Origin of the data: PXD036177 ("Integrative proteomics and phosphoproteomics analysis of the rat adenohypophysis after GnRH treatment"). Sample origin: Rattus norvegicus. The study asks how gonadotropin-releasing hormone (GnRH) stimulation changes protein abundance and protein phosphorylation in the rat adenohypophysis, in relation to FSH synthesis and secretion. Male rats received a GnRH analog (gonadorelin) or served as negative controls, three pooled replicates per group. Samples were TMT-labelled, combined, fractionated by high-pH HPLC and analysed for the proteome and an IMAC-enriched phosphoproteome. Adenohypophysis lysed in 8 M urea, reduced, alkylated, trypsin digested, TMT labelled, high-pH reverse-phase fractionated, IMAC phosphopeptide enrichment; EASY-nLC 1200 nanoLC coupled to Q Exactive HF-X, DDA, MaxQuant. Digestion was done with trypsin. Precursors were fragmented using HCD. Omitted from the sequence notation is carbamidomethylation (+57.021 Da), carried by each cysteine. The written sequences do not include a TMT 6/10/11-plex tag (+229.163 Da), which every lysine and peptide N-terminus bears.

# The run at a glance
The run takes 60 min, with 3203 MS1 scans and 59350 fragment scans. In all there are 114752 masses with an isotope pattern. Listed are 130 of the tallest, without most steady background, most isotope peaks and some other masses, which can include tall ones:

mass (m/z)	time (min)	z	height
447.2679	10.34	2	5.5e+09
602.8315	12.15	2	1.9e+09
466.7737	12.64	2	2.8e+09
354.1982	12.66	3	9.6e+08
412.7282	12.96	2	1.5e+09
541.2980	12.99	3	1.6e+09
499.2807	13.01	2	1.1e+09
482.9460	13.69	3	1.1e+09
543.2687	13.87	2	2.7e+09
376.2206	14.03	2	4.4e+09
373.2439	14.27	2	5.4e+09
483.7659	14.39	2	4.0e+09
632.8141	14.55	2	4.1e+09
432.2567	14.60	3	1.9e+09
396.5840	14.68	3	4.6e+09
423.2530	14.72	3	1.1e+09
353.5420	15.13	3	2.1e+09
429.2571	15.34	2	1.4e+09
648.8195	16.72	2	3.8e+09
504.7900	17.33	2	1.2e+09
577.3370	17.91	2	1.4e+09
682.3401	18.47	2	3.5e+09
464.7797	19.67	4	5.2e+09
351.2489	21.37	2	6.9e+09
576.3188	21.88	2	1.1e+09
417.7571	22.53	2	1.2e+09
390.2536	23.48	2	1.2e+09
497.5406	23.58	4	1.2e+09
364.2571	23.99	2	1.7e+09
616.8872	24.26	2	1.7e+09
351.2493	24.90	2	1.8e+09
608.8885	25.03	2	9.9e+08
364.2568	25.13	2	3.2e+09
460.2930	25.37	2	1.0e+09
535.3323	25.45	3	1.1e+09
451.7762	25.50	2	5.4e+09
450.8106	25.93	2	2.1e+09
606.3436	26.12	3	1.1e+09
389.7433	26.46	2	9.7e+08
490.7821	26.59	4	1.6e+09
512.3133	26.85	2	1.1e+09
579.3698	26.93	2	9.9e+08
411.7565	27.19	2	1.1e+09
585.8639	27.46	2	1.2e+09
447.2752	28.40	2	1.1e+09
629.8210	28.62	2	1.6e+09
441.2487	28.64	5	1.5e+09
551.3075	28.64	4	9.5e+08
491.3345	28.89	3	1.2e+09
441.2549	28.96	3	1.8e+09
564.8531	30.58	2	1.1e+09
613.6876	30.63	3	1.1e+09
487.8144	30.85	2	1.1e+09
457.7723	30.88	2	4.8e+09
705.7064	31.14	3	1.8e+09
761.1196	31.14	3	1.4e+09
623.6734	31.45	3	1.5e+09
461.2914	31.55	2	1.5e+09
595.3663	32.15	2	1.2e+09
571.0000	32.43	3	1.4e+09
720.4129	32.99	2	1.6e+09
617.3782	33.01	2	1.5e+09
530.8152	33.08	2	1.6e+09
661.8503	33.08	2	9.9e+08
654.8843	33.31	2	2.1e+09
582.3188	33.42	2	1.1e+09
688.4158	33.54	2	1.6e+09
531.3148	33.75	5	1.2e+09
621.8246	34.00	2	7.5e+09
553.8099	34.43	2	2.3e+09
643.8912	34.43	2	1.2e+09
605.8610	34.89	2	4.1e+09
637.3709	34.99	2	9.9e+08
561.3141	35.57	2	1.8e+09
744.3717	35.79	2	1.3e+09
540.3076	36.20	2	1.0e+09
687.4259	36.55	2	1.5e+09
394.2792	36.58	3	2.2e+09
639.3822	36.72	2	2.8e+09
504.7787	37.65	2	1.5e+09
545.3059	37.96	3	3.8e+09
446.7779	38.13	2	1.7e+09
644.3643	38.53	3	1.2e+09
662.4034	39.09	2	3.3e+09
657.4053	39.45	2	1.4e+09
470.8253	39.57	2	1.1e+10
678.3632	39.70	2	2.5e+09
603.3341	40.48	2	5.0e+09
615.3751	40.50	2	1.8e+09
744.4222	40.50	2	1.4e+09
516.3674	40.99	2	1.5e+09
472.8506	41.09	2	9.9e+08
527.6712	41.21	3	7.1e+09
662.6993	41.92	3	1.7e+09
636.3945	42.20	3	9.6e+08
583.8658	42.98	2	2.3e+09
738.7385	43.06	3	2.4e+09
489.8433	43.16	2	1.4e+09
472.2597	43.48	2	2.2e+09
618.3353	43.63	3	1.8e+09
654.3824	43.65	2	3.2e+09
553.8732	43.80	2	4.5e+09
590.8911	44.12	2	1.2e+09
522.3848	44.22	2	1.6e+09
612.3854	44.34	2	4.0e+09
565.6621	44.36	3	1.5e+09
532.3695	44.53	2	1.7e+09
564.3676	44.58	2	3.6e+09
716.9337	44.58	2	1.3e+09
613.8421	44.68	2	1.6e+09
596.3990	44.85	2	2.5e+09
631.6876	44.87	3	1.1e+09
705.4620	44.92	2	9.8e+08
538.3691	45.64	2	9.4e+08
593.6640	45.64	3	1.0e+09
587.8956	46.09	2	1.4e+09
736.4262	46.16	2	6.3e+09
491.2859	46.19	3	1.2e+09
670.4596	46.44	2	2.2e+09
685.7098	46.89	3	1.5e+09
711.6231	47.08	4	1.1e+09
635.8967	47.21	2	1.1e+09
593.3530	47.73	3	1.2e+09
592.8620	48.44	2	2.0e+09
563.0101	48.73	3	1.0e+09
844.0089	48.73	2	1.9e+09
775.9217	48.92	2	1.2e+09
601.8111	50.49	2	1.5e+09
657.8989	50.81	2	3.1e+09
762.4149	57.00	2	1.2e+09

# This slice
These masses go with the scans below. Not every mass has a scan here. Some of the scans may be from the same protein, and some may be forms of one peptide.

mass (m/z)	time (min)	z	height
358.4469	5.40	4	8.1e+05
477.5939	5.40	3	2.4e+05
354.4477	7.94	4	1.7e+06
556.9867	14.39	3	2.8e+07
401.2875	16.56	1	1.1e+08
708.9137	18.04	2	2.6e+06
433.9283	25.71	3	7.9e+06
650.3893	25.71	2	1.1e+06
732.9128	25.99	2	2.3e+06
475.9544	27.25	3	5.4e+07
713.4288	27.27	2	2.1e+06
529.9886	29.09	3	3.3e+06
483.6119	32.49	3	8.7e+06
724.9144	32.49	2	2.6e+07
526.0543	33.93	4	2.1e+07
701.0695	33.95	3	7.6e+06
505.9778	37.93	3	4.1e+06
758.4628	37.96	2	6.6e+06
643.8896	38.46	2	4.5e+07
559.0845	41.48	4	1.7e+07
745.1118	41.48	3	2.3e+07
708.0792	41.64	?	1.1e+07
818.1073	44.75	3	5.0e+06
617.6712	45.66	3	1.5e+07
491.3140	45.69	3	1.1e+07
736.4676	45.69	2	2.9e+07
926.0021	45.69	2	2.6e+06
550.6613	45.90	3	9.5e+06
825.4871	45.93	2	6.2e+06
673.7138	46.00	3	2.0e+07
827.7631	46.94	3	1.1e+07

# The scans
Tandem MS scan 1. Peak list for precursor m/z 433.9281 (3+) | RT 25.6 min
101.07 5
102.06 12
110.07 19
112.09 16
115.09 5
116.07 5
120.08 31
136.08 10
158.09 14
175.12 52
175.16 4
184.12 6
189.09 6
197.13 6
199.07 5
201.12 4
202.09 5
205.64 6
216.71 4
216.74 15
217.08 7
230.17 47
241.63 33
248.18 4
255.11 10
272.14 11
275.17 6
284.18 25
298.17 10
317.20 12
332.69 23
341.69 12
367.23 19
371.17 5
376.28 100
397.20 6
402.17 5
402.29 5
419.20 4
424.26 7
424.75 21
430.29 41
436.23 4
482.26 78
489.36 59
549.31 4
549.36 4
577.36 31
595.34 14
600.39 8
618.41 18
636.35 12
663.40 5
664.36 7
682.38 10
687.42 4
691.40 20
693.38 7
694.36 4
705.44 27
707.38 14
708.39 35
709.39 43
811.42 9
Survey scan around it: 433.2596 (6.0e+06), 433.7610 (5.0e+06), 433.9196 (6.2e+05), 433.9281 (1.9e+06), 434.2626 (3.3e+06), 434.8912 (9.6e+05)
Best match: HDLSELK (confident, 99%)
Fragment assignments:
y1	376.28
y2	489.36
y3	618.41
y4	705.44
b1	367.23
b1++	184.12
b2	482.26
b2++	241.63
b3	595.34
b3++	298.17
b4	682.38
b4++	341.69
b5	811.42
y3-H2O	600.39
b4-H2O	664.36
b4-H2O++	332.69
b5-H2O++	397.20
internal-SE-CO	189.09
internal-SE-H2O	199.07
internal-LS	201.12
internal-SE	217.08
imm. E	102.06
imm. H	110.07
cleaved tag	230.17

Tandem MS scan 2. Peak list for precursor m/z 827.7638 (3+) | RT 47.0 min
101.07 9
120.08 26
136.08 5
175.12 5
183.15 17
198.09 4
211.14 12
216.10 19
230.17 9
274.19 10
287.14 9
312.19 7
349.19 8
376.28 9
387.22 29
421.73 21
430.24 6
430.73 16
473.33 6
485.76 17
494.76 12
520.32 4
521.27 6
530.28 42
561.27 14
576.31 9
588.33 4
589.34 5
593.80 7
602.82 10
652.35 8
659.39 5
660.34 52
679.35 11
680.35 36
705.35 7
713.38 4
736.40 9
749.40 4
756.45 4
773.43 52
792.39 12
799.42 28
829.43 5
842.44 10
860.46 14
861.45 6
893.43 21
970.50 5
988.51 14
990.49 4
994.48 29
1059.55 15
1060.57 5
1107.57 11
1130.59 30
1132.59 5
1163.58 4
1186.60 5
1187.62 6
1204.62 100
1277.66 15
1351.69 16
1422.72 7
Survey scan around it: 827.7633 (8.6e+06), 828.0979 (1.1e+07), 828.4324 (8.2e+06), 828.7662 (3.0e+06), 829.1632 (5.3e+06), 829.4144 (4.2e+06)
Best match: ESDVLSQAAFPLTTSENISSR (confident, 99%)
Fragment assignments:
y1	175.12
y3	349.19
y5	576.31
y6	705.35
y7	792.39
y8	893.43
y9	994.48
y10	1107.57
y11	1204.62
y11++	602.82
y12	1351.69
y13	1422.72
y19+++	679.35
b3	561.27
b4	660.34
b5	773.43
b6	860.46
b7	988.51
b8	1059.55
b9	1130.59
b10	1277.66
y11-H2O	1186.60
y11-H2O++	593.80
b6-H2O	842.44
b7-H2O	970.50
internal-PL-CO	183.15
internal-SQ-H2O	198.09
internal-PL	211.14
internal-SQ	216.10
internal-SQA	287.14
internal-PLT	312.19
imm. Q	101.07
imm. F	120.08
cleaved tag	230.17

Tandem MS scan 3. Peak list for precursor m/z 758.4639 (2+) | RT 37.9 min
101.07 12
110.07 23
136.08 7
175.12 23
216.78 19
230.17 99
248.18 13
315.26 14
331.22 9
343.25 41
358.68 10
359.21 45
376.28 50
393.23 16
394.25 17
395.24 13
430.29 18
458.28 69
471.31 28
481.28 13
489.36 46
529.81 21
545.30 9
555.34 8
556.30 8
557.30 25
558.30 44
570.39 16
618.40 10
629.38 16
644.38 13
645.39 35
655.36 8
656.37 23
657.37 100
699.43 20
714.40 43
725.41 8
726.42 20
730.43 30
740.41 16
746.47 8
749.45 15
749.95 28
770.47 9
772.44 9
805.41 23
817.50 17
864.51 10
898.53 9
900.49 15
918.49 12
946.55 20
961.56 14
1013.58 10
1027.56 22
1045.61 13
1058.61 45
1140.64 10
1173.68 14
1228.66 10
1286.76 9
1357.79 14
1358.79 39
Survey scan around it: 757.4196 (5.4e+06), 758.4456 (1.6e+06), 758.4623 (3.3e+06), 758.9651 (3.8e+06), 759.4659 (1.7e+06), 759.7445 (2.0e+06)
Best match: LQVEAQELK (confident, 99%)
Fragment assignments:
y1	376.28
y2	489.36
y3	618.40
y4	746.47
y5	817.50
y6	946.55
y7	1045.61
y8	1173.68
b1	343.25
b2	471.31
b3	570.39
b4	699.43
b5	770.47
b6	898.53
b7	1027.56
b8	1140.64
a1	315.26
p-H2O++	749.45
p-NH3++	749.95
imm. Q	101.07
cleaved tag	230.17

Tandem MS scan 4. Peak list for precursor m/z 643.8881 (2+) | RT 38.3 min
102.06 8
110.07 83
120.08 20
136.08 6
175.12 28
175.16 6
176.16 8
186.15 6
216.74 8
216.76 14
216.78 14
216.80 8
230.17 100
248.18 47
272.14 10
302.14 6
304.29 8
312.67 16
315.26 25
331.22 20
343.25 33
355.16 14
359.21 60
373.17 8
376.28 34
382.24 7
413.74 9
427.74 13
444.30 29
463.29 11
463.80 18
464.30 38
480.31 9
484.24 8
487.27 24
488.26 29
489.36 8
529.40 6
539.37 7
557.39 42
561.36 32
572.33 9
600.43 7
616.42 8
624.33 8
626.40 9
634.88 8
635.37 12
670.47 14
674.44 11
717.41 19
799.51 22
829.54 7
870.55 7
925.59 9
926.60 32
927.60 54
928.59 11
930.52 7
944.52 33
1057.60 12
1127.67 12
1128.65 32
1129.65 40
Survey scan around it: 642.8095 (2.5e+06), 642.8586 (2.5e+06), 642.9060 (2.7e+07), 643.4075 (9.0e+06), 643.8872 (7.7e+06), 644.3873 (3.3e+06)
Best match: ITLLEAQNR (confident, 99%)
Fragment assignments:
y1	175.12
y4	488.26
y8	944.52
b1	343.25
b2	444.30
b3	557.39
b4	670.47
b5	799.51
b6	870.55
y2-NH3	272.14
b3-H2O	539.37
a1	315.26
a3	529.40
p-H2O++	634.88
p-NH3++	635.37
imm. E	102.06
cleaved tag	230.17

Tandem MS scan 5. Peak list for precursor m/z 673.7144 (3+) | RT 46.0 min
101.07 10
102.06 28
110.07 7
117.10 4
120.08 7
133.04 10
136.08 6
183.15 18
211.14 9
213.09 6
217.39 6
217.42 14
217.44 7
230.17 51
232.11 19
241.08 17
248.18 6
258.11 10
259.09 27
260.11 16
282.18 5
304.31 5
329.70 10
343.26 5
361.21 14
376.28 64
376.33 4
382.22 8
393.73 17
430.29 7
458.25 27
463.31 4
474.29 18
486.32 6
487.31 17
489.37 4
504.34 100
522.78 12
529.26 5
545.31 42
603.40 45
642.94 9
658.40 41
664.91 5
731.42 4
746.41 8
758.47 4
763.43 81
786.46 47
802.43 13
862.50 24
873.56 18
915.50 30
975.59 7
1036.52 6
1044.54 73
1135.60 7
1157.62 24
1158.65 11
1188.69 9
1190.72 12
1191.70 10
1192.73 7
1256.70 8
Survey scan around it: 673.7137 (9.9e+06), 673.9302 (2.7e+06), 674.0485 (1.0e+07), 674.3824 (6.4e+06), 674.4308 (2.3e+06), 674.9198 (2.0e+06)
Best match: TVDLQEELVCVQK (confident, 99%)
Fragment assignments:
y1	376.28
y2	504.34
y3	603.40
y4	763.43
y4++	382.22
y5	862.50
y6	975.59
b2	430.29
b3	545.31
b4	658.40
b5	786.46
b6	915.50
b7	1044.54
b8	1157.62
b9	1256.70
y2-H2O	486.32
y2-NH3	487.31
y4-NH3	746.41
a5	758.47
internal-VC-CO	232.11
internal-EE-H2O	241.08
internal-QE	258.11
internal-EE	259.09
internal-VC	260.11
imm. Q	101.07
imm. E	102.06
imm. C(cam)	133.04
cleaved tag	230.17

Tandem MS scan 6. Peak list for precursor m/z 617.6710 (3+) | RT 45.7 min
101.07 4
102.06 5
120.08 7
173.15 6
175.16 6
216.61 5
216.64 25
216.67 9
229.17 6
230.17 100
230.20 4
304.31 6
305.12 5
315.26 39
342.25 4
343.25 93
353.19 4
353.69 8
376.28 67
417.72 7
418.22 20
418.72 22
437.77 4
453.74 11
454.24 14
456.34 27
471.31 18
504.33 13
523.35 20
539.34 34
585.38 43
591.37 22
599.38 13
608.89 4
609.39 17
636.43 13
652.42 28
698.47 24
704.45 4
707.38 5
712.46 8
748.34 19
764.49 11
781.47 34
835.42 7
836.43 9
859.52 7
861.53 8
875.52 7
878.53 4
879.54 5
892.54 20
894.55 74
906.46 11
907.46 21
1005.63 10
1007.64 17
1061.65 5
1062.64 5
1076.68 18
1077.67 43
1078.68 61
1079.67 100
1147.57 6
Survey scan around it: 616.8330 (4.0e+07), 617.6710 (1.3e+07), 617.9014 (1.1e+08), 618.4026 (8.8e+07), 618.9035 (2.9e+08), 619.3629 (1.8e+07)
Best match: EMEELSQALSQK (fairly confident, 90%)
Fragment assignments:
y1	376.28
y2	504.33
y3	591.37
y4	704.45
b4	748.34
b8	1147.57
imm. Q	101.07
imm. E	102.06
cleaved tag	230.17

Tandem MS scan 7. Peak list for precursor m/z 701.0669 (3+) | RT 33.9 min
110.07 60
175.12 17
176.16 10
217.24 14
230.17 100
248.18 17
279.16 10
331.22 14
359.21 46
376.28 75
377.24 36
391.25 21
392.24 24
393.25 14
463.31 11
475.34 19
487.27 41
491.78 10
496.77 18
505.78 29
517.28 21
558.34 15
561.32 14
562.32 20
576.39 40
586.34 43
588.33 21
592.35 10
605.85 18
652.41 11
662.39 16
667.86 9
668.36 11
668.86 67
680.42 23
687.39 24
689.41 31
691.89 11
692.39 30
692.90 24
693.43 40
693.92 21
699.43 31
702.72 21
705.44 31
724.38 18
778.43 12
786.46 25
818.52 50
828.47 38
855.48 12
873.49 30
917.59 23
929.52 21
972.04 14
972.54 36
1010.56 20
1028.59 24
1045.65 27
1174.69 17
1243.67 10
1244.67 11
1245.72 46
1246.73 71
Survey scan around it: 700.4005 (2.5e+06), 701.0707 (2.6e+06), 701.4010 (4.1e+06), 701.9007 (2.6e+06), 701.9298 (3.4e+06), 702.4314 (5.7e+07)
Best match: LEHDKEIWESK (fairly confident, 95%)
Fragment assignments:
y1	376.28
y2	463.31
y3	592.35
y4	778.43
y7++	689.41
b4	724.38
b6++	605.85
b7++	662.39
imm. H	110.07
cleaved tag	230.17

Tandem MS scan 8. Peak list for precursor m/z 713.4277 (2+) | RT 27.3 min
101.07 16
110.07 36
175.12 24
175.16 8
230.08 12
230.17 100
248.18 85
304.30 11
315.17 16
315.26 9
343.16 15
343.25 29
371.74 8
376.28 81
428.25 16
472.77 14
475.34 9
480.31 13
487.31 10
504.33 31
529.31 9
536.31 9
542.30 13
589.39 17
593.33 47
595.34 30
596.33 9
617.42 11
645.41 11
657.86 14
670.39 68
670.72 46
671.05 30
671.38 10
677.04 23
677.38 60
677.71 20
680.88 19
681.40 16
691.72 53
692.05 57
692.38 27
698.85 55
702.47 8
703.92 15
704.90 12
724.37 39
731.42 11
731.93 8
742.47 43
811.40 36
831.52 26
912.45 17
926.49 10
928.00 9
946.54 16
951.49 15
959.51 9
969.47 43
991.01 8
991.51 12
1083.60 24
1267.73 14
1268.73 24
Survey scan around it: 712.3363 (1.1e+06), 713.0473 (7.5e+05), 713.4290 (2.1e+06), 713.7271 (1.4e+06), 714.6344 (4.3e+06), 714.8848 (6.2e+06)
Best match: LHDEINVK (confident, 99%)
Fragment assignments:
y1	376.28
y2	475.34
y3	589.39
y4	702.47
y5	831.52
y6	946.54
y7	1083.60
y7++	542.30
b1	343.25
b2	480.31
b3	595.34
b4	724.37
b6	951.49
a1	315.26
p-NH3++	704.90
imm. H	110.07
cleaved tag	230.17

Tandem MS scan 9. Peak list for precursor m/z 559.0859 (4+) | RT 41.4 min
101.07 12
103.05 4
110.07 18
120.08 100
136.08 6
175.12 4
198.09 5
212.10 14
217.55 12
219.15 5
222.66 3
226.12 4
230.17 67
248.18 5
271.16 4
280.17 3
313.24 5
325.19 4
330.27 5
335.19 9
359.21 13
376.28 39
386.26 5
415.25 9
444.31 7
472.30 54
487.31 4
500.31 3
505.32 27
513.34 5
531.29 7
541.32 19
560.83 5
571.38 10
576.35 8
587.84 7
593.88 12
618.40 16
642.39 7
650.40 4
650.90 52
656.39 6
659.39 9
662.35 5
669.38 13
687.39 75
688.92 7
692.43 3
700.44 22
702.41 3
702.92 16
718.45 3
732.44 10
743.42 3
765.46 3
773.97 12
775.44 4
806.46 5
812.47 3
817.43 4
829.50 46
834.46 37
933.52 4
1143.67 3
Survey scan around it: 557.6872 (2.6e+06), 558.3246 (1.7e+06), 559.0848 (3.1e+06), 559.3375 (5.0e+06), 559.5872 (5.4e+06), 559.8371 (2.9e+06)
Best match: EISQFVNKPNLEK (confident, 99%)
Fragment assignments:
y1	376.28
y2	505.32
y3	618.40
y4	732.44
y5	829.50
y5++	415.25
y6++	593.88
y7++	650.90
y8++	700.44
y9++	773.97
b1	359.21
b4	687.39
b5	834.46
b6	933.52
b8++	702.92
y2-H2O	487.31
y7-NH3++	642.39
y9-NH3++	765.46
b3-H2O	541.32
b4-H2O	669.38
b5-NH3	817.43
a2	444.31
a5	806.46
internal-PN	212.10
internal-PNL	325.19
internal-VNK	571.38
imm. Q	101.07
imm. F	120.08
cleaved tag	230.17

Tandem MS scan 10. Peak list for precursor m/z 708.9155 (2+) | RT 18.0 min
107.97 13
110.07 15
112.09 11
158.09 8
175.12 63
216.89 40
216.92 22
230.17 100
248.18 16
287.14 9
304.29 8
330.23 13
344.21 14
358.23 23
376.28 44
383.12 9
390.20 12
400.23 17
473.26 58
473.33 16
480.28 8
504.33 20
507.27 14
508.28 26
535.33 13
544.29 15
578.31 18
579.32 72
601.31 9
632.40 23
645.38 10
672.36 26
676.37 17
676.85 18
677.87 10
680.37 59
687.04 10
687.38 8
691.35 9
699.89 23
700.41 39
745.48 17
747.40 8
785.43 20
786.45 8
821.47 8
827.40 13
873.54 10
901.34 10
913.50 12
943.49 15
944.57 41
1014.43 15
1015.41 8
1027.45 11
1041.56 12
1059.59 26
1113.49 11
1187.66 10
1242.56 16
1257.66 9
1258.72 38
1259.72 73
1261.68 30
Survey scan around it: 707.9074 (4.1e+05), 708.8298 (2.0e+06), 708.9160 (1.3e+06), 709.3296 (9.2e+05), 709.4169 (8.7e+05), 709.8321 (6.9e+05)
Best match: QDAQLQQK (confident, 99%)
Fragment assignments:
y1	376.28
y2	504.33
y3	632.40
y4	745.48
y5	873.54
y6	944.57
y7	1059.59
b1	358.23
b2	473.26
b3	544.29
b4	672.36
b5	785.43
b6	913.50
b7	1041.56
a1	330.23
p-NH3++	700.41
cleaved tag	230.17

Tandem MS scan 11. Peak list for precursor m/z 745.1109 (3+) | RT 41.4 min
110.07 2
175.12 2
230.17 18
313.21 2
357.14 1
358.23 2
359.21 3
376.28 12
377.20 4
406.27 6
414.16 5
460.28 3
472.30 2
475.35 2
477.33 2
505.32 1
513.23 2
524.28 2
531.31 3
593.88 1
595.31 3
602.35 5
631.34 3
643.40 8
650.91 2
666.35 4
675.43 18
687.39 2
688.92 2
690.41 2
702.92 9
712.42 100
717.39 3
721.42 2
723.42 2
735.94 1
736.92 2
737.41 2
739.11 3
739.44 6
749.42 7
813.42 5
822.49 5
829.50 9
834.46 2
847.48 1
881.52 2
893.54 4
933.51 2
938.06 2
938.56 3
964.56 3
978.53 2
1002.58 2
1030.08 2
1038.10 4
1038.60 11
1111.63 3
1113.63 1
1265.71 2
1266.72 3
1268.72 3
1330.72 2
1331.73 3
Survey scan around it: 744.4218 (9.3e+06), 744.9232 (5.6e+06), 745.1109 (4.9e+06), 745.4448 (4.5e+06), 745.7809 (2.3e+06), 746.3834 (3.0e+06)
The same neutral mass as scan 9, at another charge and at about the same time. Recurring here: scan 9's b5, b6, b8++, y1, y2, y5, y6++ and y7++.
Best match: EISQFVNKPNLEK (confident, 99%)
Fragment assignments:
y1	376.28
y2	505.32
y5	829.50
y6++	593.88
y7++	650.91
y11++	881.52
y12++	938.06
b1	359.21
b2	472.30
b4	687.39
b5	834.46
b6	933.51
b8++	702.92
p-H2O+++	739.11
p-NH3+++	739.44
cleaved tag	230.17
y12++ M+1	938.56
Looks chimeric with: M(+15.99)FAAFPTTK [z=2] - y2 477.33, b2 524.28, b3 595.31, b4 666.35, y4 675.43, b5 813.42, y5 822.49, y6 893.54, y7 964.56, y8 1111.63

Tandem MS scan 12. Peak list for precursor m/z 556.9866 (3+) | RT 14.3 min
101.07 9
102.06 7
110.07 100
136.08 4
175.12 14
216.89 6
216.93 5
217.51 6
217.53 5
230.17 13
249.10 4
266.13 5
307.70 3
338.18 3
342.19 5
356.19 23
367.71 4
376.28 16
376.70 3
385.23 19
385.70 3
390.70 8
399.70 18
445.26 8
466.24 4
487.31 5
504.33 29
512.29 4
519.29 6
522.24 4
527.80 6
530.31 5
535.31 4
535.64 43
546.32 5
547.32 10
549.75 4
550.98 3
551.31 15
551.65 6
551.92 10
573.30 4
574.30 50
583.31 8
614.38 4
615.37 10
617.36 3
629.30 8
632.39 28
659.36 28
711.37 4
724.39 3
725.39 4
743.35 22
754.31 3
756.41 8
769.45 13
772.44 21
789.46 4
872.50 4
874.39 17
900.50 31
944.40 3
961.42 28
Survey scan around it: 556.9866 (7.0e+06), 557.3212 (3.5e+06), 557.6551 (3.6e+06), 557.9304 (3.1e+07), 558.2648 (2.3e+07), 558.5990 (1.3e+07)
Best match: AQTELQHQQK (confident, 99%)
Fragment assignments:
y1	376.28
y2	504.33
y3	632.39
y4	769.45
y4++	385.23
b3	530.31
b4	659.36
b5	772.44
b6	900.50
b7++	519.29
b8++	583.31
y2-NH3	487.31
y3-H2O	614.38
y3-NH3	615.37
b8-H2O++	574.30
a6	872.50
p-H2O+++	550.98
p-NH3+++	551.31
internal-QH	266.13
internal-QHQQ	522.24
imm. Q	101.07
imm. E	102.06
imm. H	110.07
cleaved tag	230.17
Looks chimeric with: NTEHSMNYQYR [z=3] - y1 175.12, y2 338.18, b2 445.26, y3 466.24, y4 629.30, b4 711.37, y5 743.35, y6 874.39, y7 961.42

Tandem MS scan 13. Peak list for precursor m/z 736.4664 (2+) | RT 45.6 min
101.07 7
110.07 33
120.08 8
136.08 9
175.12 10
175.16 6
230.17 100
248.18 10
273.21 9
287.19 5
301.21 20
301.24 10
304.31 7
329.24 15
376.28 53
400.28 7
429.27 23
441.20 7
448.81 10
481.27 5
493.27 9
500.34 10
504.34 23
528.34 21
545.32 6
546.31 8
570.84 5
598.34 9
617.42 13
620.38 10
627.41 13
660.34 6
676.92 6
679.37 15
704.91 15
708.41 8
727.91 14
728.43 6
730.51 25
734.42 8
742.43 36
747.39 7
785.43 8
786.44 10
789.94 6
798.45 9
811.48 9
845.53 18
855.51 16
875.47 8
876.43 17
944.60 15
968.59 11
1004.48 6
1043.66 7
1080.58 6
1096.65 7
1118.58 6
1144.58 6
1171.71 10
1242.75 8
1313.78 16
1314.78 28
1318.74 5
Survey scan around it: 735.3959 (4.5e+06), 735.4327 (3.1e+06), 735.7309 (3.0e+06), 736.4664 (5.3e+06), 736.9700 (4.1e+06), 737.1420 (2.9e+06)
Best match: AQVVDLLQK (confident, 99%)
Fragment assignments:
y1	376.28
y2	504.34
y3	617.42
y4	730.51
y5	845.53
y6	944.60
y7	1043.66
y8	1171.71
b1	301.21
b2	429.27
b3	528.34
b4	627.41
b5	742.43
b6	855.51
b7	968.59
b8	1096.65
a1	273.21
a3	500.34
imm. Q	101.07
cleaved tag	230.17

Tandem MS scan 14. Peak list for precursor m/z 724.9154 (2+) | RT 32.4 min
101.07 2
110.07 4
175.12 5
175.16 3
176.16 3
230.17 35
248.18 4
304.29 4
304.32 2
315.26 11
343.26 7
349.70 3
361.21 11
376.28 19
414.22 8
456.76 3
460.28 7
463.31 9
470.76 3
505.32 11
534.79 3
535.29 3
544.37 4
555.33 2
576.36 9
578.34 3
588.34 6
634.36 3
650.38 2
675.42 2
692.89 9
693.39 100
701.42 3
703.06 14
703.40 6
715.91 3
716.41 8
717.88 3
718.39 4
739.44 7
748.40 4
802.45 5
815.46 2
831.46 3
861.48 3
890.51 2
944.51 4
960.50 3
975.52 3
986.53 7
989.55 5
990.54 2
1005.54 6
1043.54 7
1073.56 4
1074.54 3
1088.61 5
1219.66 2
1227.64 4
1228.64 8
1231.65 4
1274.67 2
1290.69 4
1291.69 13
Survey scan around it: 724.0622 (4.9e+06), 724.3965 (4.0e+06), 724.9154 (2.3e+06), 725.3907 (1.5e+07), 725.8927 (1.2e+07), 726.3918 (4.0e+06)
Best match: MVQLNEEK (confident, 99%)
Fragment assignments:
y1	376.28
y2	505.32
y3	634.36
y4	748.40
y5	861.48
y6	989.55
y7	1088.61
b1	361.21
b2	460.28
b3	588.34
b4	701.42
b5	815.46
b6	944.51
b7	1073.56
p-H2O++	715.91
p-NH3++	716.41
imm. Q	101.07
cleaved tag	230.17

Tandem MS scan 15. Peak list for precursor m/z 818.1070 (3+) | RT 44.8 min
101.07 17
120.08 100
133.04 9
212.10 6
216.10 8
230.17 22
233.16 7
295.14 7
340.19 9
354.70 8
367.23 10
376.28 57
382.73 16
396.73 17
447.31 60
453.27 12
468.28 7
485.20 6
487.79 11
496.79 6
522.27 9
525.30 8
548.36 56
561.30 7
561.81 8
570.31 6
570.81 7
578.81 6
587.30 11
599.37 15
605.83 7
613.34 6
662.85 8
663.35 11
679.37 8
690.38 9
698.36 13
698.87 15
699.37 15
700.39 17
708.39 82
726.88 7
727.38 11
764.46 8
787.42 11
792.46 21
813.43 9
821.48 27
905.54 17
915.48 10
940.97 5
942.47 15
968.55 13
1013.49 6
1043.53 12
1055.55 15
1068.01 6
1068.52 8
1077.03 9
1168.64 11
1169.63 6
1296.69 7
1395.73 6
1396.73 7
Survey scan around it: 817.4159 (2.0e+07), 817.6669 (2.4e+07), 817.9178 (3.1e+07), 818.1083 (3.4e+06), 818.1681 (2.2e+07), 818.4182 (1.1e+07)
Best match: NQDLSQQLQLLEAEHSTLR (fairly confident, 90%)
Fragment assignments:
y5	613.34
y7	813.43
y8	942.47
y9	1055.55
y10	1168.64
y11	1296.69
b3	587.30
b4	700.39
b5	787.42
b6	915.48
b7	1043.53
imm. Q	101.07
cleaved tag	230.17

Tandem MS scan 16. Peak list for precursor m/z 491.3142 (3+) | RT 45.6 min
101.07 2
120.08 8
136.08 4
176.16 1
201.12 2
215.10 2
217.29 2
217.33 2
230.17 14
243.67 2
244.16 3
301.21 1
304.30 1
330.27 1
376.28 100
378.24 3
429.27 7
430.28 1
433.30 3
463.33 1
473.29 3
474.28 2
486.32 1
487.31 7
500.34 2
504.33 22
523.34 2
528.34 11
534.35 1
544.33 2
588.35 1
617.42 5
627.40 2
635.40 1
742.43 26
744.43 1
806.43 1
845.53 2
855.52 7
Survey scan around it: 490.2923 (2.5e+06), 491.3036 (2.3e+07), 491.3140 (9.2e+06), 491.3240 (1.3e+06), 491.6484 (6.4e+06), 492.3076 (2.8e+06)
Same neutral mass as scan 13, in a different charge state and at about the same time. The peaks in common include scan 13's b3, b4, b5, b6, y1, y2, y3 and y5.
Best match: AQVVDLLQK (confident, 99%)
Fragment assignments:
y1	376.28
y2	504.33
y3	617.42
y5	845.53
b1	301.21
b2	429.27
b3	528.34
b4	627.40
b5	742.43
b6	855.52
y2-H2O	486.32
y2-NH3	487.31
y2-NH3++	244.16
a3	500.34
internal-VD	215.10
imm. Q	101.07
cleaved tag	230.17

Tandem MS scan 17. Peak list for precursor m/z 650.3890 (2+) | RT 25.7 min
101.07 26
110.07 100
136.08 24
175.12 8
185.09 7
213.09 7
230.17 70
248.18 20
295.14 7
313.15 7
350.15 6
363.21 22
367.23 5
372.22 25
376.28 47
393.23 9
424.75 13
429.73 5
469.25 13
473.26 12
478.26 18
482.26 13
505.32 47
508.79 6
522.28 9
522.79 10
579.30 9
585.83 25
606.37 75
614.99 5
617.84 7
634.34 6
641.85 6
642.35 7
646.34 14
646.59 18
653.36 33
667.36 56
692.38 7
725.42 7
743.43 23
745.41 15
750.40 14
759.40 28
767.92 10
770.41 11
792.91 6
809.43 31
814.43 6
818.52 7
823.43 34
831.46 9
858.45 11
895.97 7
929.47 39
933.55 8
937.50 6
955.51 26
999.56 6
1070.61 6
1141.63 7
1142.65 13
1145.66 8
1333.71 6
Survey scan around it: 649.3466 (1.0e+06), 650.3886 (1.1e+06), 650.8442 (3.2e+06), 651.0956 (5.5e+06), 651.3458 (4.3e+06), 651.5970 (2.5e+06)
The same neutral mass as scan 1, at another charge and at about the same time. The peaks in common include scan 1's b1, b2 and y1.
Best match: HDLSELK (leaning, 75%); HDELVTK (doubtful, 10%)
More than one sequence is compatible with the scan.
Fragment assignments under the best match:
y1	376.28
y5	818.52
y6	933.55
b1	367.23
b2	482.26
imm. H	110.07
cleaved tag	230.17
Looks chimeric with: YEGIRPAPGYPSQPDHTEK [z=4] - y2 505.32, b2 522.28, b3 579.30, y3 606.37, b4 692.38, y4 743.43, y5 858.45, y6 955.51, b10 1333.71

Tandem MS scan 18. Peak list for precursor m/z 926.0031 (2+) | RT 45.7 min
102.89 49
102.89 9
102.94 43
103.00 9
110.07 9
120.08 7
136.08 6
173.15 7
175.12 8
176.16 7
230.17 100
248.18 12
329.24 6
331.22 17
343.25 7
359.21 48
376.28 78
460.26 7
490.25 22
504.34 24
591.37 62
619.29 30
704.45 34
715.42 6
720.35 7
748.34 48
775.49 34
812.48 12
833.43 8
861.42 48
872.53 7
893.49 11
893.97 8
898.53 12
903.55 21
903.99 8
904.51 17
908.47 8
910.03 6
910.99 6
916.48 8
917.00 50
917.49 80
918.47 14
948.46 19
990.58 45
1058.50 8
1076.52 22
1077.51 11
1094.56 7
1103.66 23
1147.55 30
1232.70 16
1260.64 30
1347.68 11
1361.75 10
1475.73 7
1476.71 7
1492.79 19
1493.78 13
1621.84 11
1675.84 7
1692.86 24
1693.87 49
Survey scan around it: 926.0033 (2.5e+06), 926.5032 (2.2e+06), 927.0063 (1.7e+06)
The same neutral mass as scan 6, at another charge and at about the same time. The peaks in common include scan 6's b4, b8, y1, y2, y3 and y4.
Best match: EMEELSQALSQK (confident, 99%)
Fragment assignments:
y1	376.28
y2	504.34
y3	591.37
y4	704.45
y5	775.49
y6	903.55
y7	990.58
y8	1103.66
y9	1232.70
y10	1361.75
y11	1492.79
b1	359.21
b2	490.25
b3	619.29
b4	748.34
b5	861.42
b6	948.46
b7	1076.52
b8	1147.55
b9	1260.64
b10	1347.68
b11	1475.73
b7-H2O	1058.50
a1	331.22
a4	720.35
a5	833.43
p-H2O++	917.00
p-NH3++	917.49
cleaved tag	230.17

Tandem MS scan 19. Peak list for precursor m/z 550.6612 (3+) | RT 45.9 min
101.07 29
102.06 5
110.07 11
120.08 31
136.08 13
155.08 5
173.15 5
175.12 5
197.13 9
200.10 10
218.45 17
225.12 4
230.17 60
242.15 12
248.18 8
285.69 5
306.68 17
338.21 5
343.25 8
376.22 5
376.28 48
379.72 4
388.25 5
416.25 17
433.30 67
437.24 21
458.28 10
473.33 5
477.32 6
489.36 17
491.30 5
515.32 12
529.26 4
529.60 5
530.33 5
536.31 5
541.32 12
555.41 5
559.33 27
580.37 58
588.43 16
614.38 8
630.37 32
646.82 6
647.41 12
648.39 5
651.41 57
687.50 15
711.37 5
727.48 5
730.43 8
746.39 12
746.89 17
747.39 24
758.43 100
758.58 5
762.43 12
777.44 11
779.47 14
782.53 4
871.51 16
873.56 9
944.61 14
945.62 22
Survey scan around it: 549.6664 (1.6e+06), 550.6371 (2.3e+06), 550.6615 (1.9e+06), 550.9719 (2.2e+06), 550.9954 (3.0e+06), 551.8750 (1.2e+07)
Best match: DLTAQIQAFGK (confident, 98%)
Fragment assignments:
y1	376.28
y2	433.30
y3	580.37
y4	651.41
y5	779.47
b2	458.28
b3	559.33
b4	630.37
b5	758.43
b6	871.51
y5-NH3	762.43
b3-H2O	541.32
a5	730.43
internal-AQ	200.10
internal-QI	242.15
imm. Q	101.07
imm. F	120.08
cleaved tag	230.17

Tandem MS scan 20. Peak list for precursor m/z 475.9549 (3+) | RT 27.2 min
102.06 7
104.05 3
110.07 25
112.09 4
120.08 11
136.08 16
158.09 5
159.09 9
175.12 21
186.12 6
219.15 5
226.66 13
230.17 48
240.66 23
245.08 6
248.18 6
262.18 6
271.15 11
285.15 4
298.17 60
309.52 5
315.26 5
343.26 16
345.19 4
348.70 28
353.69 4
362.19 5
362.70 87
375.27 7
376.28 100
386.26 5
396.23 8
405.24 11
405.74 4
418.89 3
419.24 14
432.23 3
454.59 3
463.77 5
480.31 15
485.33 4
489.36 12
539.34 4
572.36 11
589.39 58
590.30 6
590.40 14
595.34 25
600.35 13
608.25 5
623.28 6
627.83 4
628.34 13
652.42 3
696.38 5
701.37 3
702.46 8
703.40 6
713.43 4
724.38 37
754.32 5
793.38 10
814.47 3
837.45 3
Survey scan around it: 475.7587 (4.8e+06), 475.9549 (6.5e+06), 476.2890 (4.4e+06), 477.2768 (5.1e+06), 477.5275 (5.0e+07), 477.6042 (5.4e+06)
Same neutral mass as scan 8, in a different charge state and at about the same time. Recurring here: scan 8's b1, b2, b3, b4, y1 and y3.
Best match: LHDEINVK (confident, 99%)
Fragment assignments:
y1	376.28
y3	589.39
b1	343.26
b2	480.31
b2++	240.66
b3	595.34
b3++	298.17
b4	724.38
b4++	362.70
b5++	419.24
y3-NH3	572.36
b4-H2O++	353.69
a1	315.26
p++	713.43
internal-DE	245.08
imm. E	102.06
imm. H	110.07
cleaved tag	230.17

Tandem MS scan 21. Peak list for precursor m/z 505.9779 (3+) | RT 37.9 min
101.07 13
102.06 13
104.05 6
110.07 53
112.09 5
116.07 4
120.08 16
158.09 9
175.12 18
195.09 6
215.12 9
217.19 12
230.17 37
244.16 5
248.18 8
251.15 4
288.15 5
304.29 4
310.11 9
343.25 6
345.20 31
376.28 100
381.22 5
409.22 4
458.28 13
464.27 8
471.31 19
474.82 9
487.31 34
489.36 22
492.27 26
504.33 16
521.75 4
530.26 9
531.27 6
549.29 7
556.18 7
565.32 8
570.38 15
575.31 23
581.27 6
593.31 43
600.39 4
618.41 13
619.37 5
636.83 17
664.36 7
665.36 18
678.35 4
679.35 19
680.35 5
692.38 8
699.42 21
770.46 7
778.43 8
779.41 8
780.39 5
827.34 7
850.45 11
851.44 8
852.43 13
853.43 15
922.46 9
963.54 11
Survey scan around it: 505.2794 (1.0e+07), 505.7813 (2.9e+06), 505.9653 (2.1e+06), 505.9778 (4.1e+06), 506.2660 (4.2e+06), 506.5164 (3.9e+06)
The same neutral mass as scan 3, in a different charge state and at about the same time. Shared peaks include scan 3's b1, b2, b3, b4, b5, y1, y2 and y3.
Best match: LQVEAQELK (confident, 99%)
Fragment assignments:
y1	376.28
y2	489.36
y3	618.41
b1	343.25
b2	471.31
b3	570.38
b4	699.42
b5	770.46
y3-H2O	600.39
imm. Q	101.07
imm. E	102.06
cleaved tag	230.17
Looks chimeric with: DFTVSALHGDMDQK [z=4] - b2 492.27, y2 504.33, b3 593.31, b4 692.38, b5 779.41, b6 850.45, b7 963.54

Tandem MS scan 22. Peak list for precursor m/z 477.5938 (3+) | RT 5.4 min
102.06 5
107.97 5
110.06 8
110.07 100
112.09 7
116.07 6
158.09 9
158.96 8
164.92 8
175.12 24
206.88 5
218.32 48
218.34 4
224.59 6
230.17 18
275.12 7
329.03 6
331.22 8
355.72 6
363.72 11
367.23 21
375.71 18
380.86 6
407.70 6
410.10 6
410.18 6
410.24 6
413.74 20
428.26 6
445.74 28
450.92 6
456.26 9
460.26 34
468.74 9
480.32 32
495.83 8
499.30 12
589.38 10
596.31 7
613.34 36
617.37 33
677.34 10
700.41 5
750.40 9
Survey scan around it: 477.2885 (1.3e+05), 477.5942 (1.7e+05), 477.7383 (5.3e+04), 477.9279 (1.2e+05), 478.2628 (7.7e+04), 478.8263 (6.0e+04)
Best match: HLHHNAGIM(+15.99)R (fairly confident, 95%)
Fragment assignments:
y1	175.12
y6	677.34
y7++	407.70
b1	367.23
b2	480.32
b3	617.37
y1-NH3	158.09
y5-CH4SO	499.30
y6-CH4SO	613.34
y7-CH4SO	750.40
y7-CH4SO++	375.71
a3	589.38
p-CH4SO+++	456.26
imm. H	110.07
imm. R-NH3	112.09
cleaved tag	230.17

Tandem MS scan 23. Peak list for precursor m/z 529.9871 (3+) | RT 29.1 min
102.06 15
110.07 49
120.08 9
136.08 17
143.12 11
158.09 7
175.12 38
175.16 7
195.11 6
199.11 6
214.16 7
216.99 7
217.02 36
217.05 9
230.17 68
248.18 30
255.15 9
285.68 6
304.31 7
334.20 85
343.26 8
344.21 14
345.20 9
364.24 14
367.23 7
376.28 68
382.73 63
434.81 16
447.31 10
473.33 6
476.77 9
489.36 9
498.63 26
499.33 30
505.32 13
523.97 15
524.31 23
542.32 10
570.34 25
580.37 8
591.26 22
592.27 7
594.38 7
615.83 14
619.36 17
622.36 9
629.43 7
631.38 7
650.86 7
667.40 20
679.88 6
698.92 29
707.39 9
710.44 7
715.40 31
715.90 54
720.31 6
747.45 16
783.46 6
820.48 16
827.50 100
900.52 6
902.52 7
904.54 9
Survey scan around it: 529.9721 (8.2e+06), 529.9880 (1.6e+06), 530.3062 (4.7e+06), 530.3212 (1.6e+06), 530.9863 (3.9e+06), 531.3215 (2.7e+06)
Best match: RVLELENEK (tentative, 45%)
Fragment assignments:
y1	376.28
y2	505.32
y3	619.36
b4++	364.24
b7++	542.32
b4-NH3	710.44
p-NH3+++	524.31
imm. E	102.06
cleaved tag	230.17

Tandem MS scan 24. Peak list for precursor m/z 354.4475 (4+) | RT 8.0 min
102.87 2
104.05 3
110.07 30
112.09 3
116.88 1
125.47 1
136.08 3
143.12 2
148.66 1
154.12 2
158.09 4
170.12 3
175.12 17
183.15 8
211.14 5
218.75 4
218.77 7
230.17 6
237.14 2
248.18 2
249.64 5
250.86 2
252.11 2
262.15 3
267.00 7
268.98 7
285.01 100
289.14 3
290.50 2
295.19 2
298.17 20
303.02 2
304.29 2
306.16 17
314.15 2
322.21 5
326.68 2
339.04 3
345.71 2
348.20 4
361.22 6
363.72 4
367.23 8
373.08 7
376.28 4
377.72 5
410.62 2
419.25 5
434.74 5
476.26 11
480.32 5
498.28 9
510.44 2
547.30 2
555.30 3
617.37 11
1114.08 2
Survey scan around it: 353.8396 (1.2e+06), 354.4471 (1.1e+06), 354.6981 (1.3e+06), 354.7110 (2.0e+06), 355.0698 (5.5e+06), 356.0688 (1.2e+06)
Compared with scan 22, this peptide measures about 16.00 Da lighter. Recurring here: that scan's b1, b2, b3 and y1.
Best match: HLHHNAGIMR (confident, 99%)
Fragment assignments:
y1	175.12
y2	306.16
y3	419.25
y4	476.26
y5	547.30
b1	367.23
b2	480.32
b3	617.37
b4++	377.72
b5++	434.74
y1-NH3	158.09
y2-NH3	289.14
imm. M	104.05
imm. H	110.07
imm. R-NH3	112.09
cleaved tag	230.17

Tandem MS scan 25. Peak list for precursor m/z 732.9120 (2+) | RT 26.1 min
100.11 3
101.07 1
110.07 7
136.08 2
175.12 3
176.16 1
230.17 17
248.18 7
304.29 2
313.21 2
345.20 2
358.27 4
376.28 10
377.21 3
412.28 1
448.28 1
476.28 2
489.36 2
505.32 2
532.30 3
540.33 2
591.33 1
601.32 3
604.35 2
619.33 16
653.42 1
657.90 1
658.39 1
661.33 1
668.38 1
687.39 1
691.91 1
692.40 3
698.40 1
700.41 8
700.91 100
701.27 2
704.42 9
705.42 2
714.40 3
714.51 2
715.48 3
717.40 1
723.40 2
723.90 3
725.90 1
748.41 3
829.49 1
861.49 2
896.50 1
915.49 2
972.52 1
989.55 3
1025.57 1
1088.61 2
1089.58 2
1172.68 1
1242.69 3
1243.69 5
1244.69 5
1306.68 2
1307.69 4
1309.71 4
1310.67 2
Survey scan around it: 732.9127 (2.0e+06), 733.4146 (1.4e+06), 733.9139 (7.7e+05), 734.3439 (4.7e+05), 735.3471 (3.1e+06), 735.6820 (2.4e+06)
Against scan 14, the neutral mass is about 15.99 Da heavier. Recurring here: scan 14's y1, y2, y4, y5, y6 and y7. Moved by the same mass: scan 14's b1 to 377.21, b2 to 476.28.
Best match: M(+15.99)VQLNEEK (fairly confident, 90%)
Fragment assignments:
y1	376.28
y2	505.32
y4	748.41
y5	861.49
y6	989.55
y7	1088.61
b1	377.21
b2	476.28
y1-H2O	358.27
y6-NH3	972.52
b2-CH4SO	412.28
b3-CH4SO	540.33
b4-CH4SO	653.42
b6-CH4SO	896.50
a2	448.28
p-CH4SO++	700.91
imm. Q	101.07
cleaved tag	230.17

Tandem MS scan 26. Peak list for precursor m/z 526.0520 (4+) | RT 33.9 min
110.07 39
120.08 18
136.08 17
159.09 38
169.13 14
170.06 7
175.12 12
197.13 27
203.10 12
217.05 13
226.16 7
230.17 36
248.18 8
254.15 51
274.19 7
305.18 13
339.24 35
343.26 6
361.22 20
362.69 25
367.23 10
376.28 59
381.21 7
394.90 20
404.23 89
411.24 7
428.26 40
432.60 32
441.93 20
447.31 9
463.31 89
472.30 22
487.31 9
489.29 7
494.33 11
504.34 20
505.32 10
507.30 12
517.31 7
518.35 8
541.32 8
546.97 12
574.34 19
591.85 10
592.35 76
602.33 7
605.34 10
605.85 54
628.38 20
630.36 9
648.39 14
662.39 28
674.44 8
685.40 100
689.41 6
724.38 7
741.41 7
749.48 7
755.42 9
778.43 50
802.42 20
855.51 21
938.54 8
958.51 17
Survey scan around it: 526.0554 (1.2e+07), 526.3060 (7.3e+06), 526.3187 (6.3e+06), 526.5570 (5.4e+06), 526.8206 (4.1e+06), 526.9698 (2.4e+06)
Same neutral mass as scan 7, in a different charge state and at about the same time. Shared peaks include scan 7's b4, b6++, b7++, y1, y2, y3, y4 and y7++.
Best match: LEHDKEIWESK (confident, 99%)
Fragment assignments:
y1	376.28
y2	463.31
y3	592.35
y4	778.43
y7++	689.41
b1	343.26
b2	472.30
b3++	305.18
b4	724.38
b4++	362.69
b5++	541.32
b5+++	361.22
b6++	605.85
b6+++	404.23
b7++	662.39
b7+++	441.93
b8++	755.42
b9+++	546.97
y3-H2O	574.34
y4-NH3++	381.21
internal-KE	487.31
internal-DKE	602.33
imm. H	110.07
imm. W	159.09
cleaved tag	230.17

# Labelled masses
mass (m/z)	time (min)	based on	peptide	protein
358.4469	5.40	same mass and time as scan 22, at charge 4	HLHHNAGIM(+15.99)R	Golgb1
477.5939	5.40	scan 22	HLHHNAGIM(+15.99)R	Golgb1
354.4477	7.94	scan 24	HLHHNAGIMR	Golgb1
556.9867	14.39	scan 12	AQTELQHQQK	Golgb1
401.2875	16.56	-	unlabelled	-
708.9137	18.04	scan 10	QDAQLQQK	Golgb1
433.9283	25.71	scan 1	HDLSELK	Golgb1
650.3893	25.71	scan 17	HDLSELK (uncertain)	Golgb1, if the peptide is right
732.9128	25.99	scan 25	M(+15.99)VQLNEEK	Golgb1
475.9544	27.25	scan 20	LHDEINVK	Golgb1
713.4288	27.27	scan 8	LHDEINVK	Golgb1
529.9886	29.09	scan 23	RVLELENEK (only a guess)	Golgb1, if the peptide is right
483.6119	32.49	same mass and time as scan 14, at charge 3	MVQLNEEK	Golgb1
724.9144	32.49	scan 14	MVQLNEEK	Golgb1
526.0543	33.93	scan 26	LEHDKEIWESK	Golgb1
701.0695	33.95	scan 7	LEHDKEIWESK	Golgb1
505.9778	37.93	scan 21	LQVEAQELK	Golgb1
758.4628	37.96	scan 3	LQVEAQELK	Golgb1
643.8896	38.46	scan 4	ITLLEAQNR	Golgb1
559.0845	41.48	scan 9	EISQFVNKPNLEK	Golgb1
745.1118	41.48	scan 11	EISQFVNKPNLEK	Golgb1
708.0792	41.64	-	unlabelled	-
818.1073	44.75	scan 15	NQDLSQQLQLLEAEHSTLR	Golgb1
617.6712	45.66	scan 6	EMEELSQALSQK	Golgb1
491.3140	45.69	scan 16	AQVVDLLQK	Golgb1
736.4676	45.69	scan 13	AQVVDLLQK	Golgb1
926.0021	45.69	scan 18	EMEELSQALSQK	Golgb1
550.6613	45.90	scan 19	DLTAQIQAFGK	Golgb1
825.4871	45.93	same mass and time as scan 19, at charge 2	DLTAQIQAFGK	Golgb1
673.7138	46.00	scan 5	TVDLQEELVCVQK	Golgb1
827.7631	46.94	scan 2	ESDVLSQAAFPLTTSENISSR	Golgb1

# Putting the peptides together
- Scans 1, 2, 3, 4, 5, 6, 7, 8, 9, 10, 11, 12, 13, 14, 15, 16, 18, 19, 20, 21, 22, 24, 25 and 26: 16 peptides of Rat GCP360 (Golgb1, Q63714). These scans cover residues 70-77, 237-245, 254-272, 391-403, 466-474, 811-822, 865-872, 1697-1705, 2193-2213, 2309-2316, 2584-2596, 2615-2624, 2657-2667, 2709-2729 and 3076-3082 of its 3187 residues. Scans 17 and 23 may belong here too.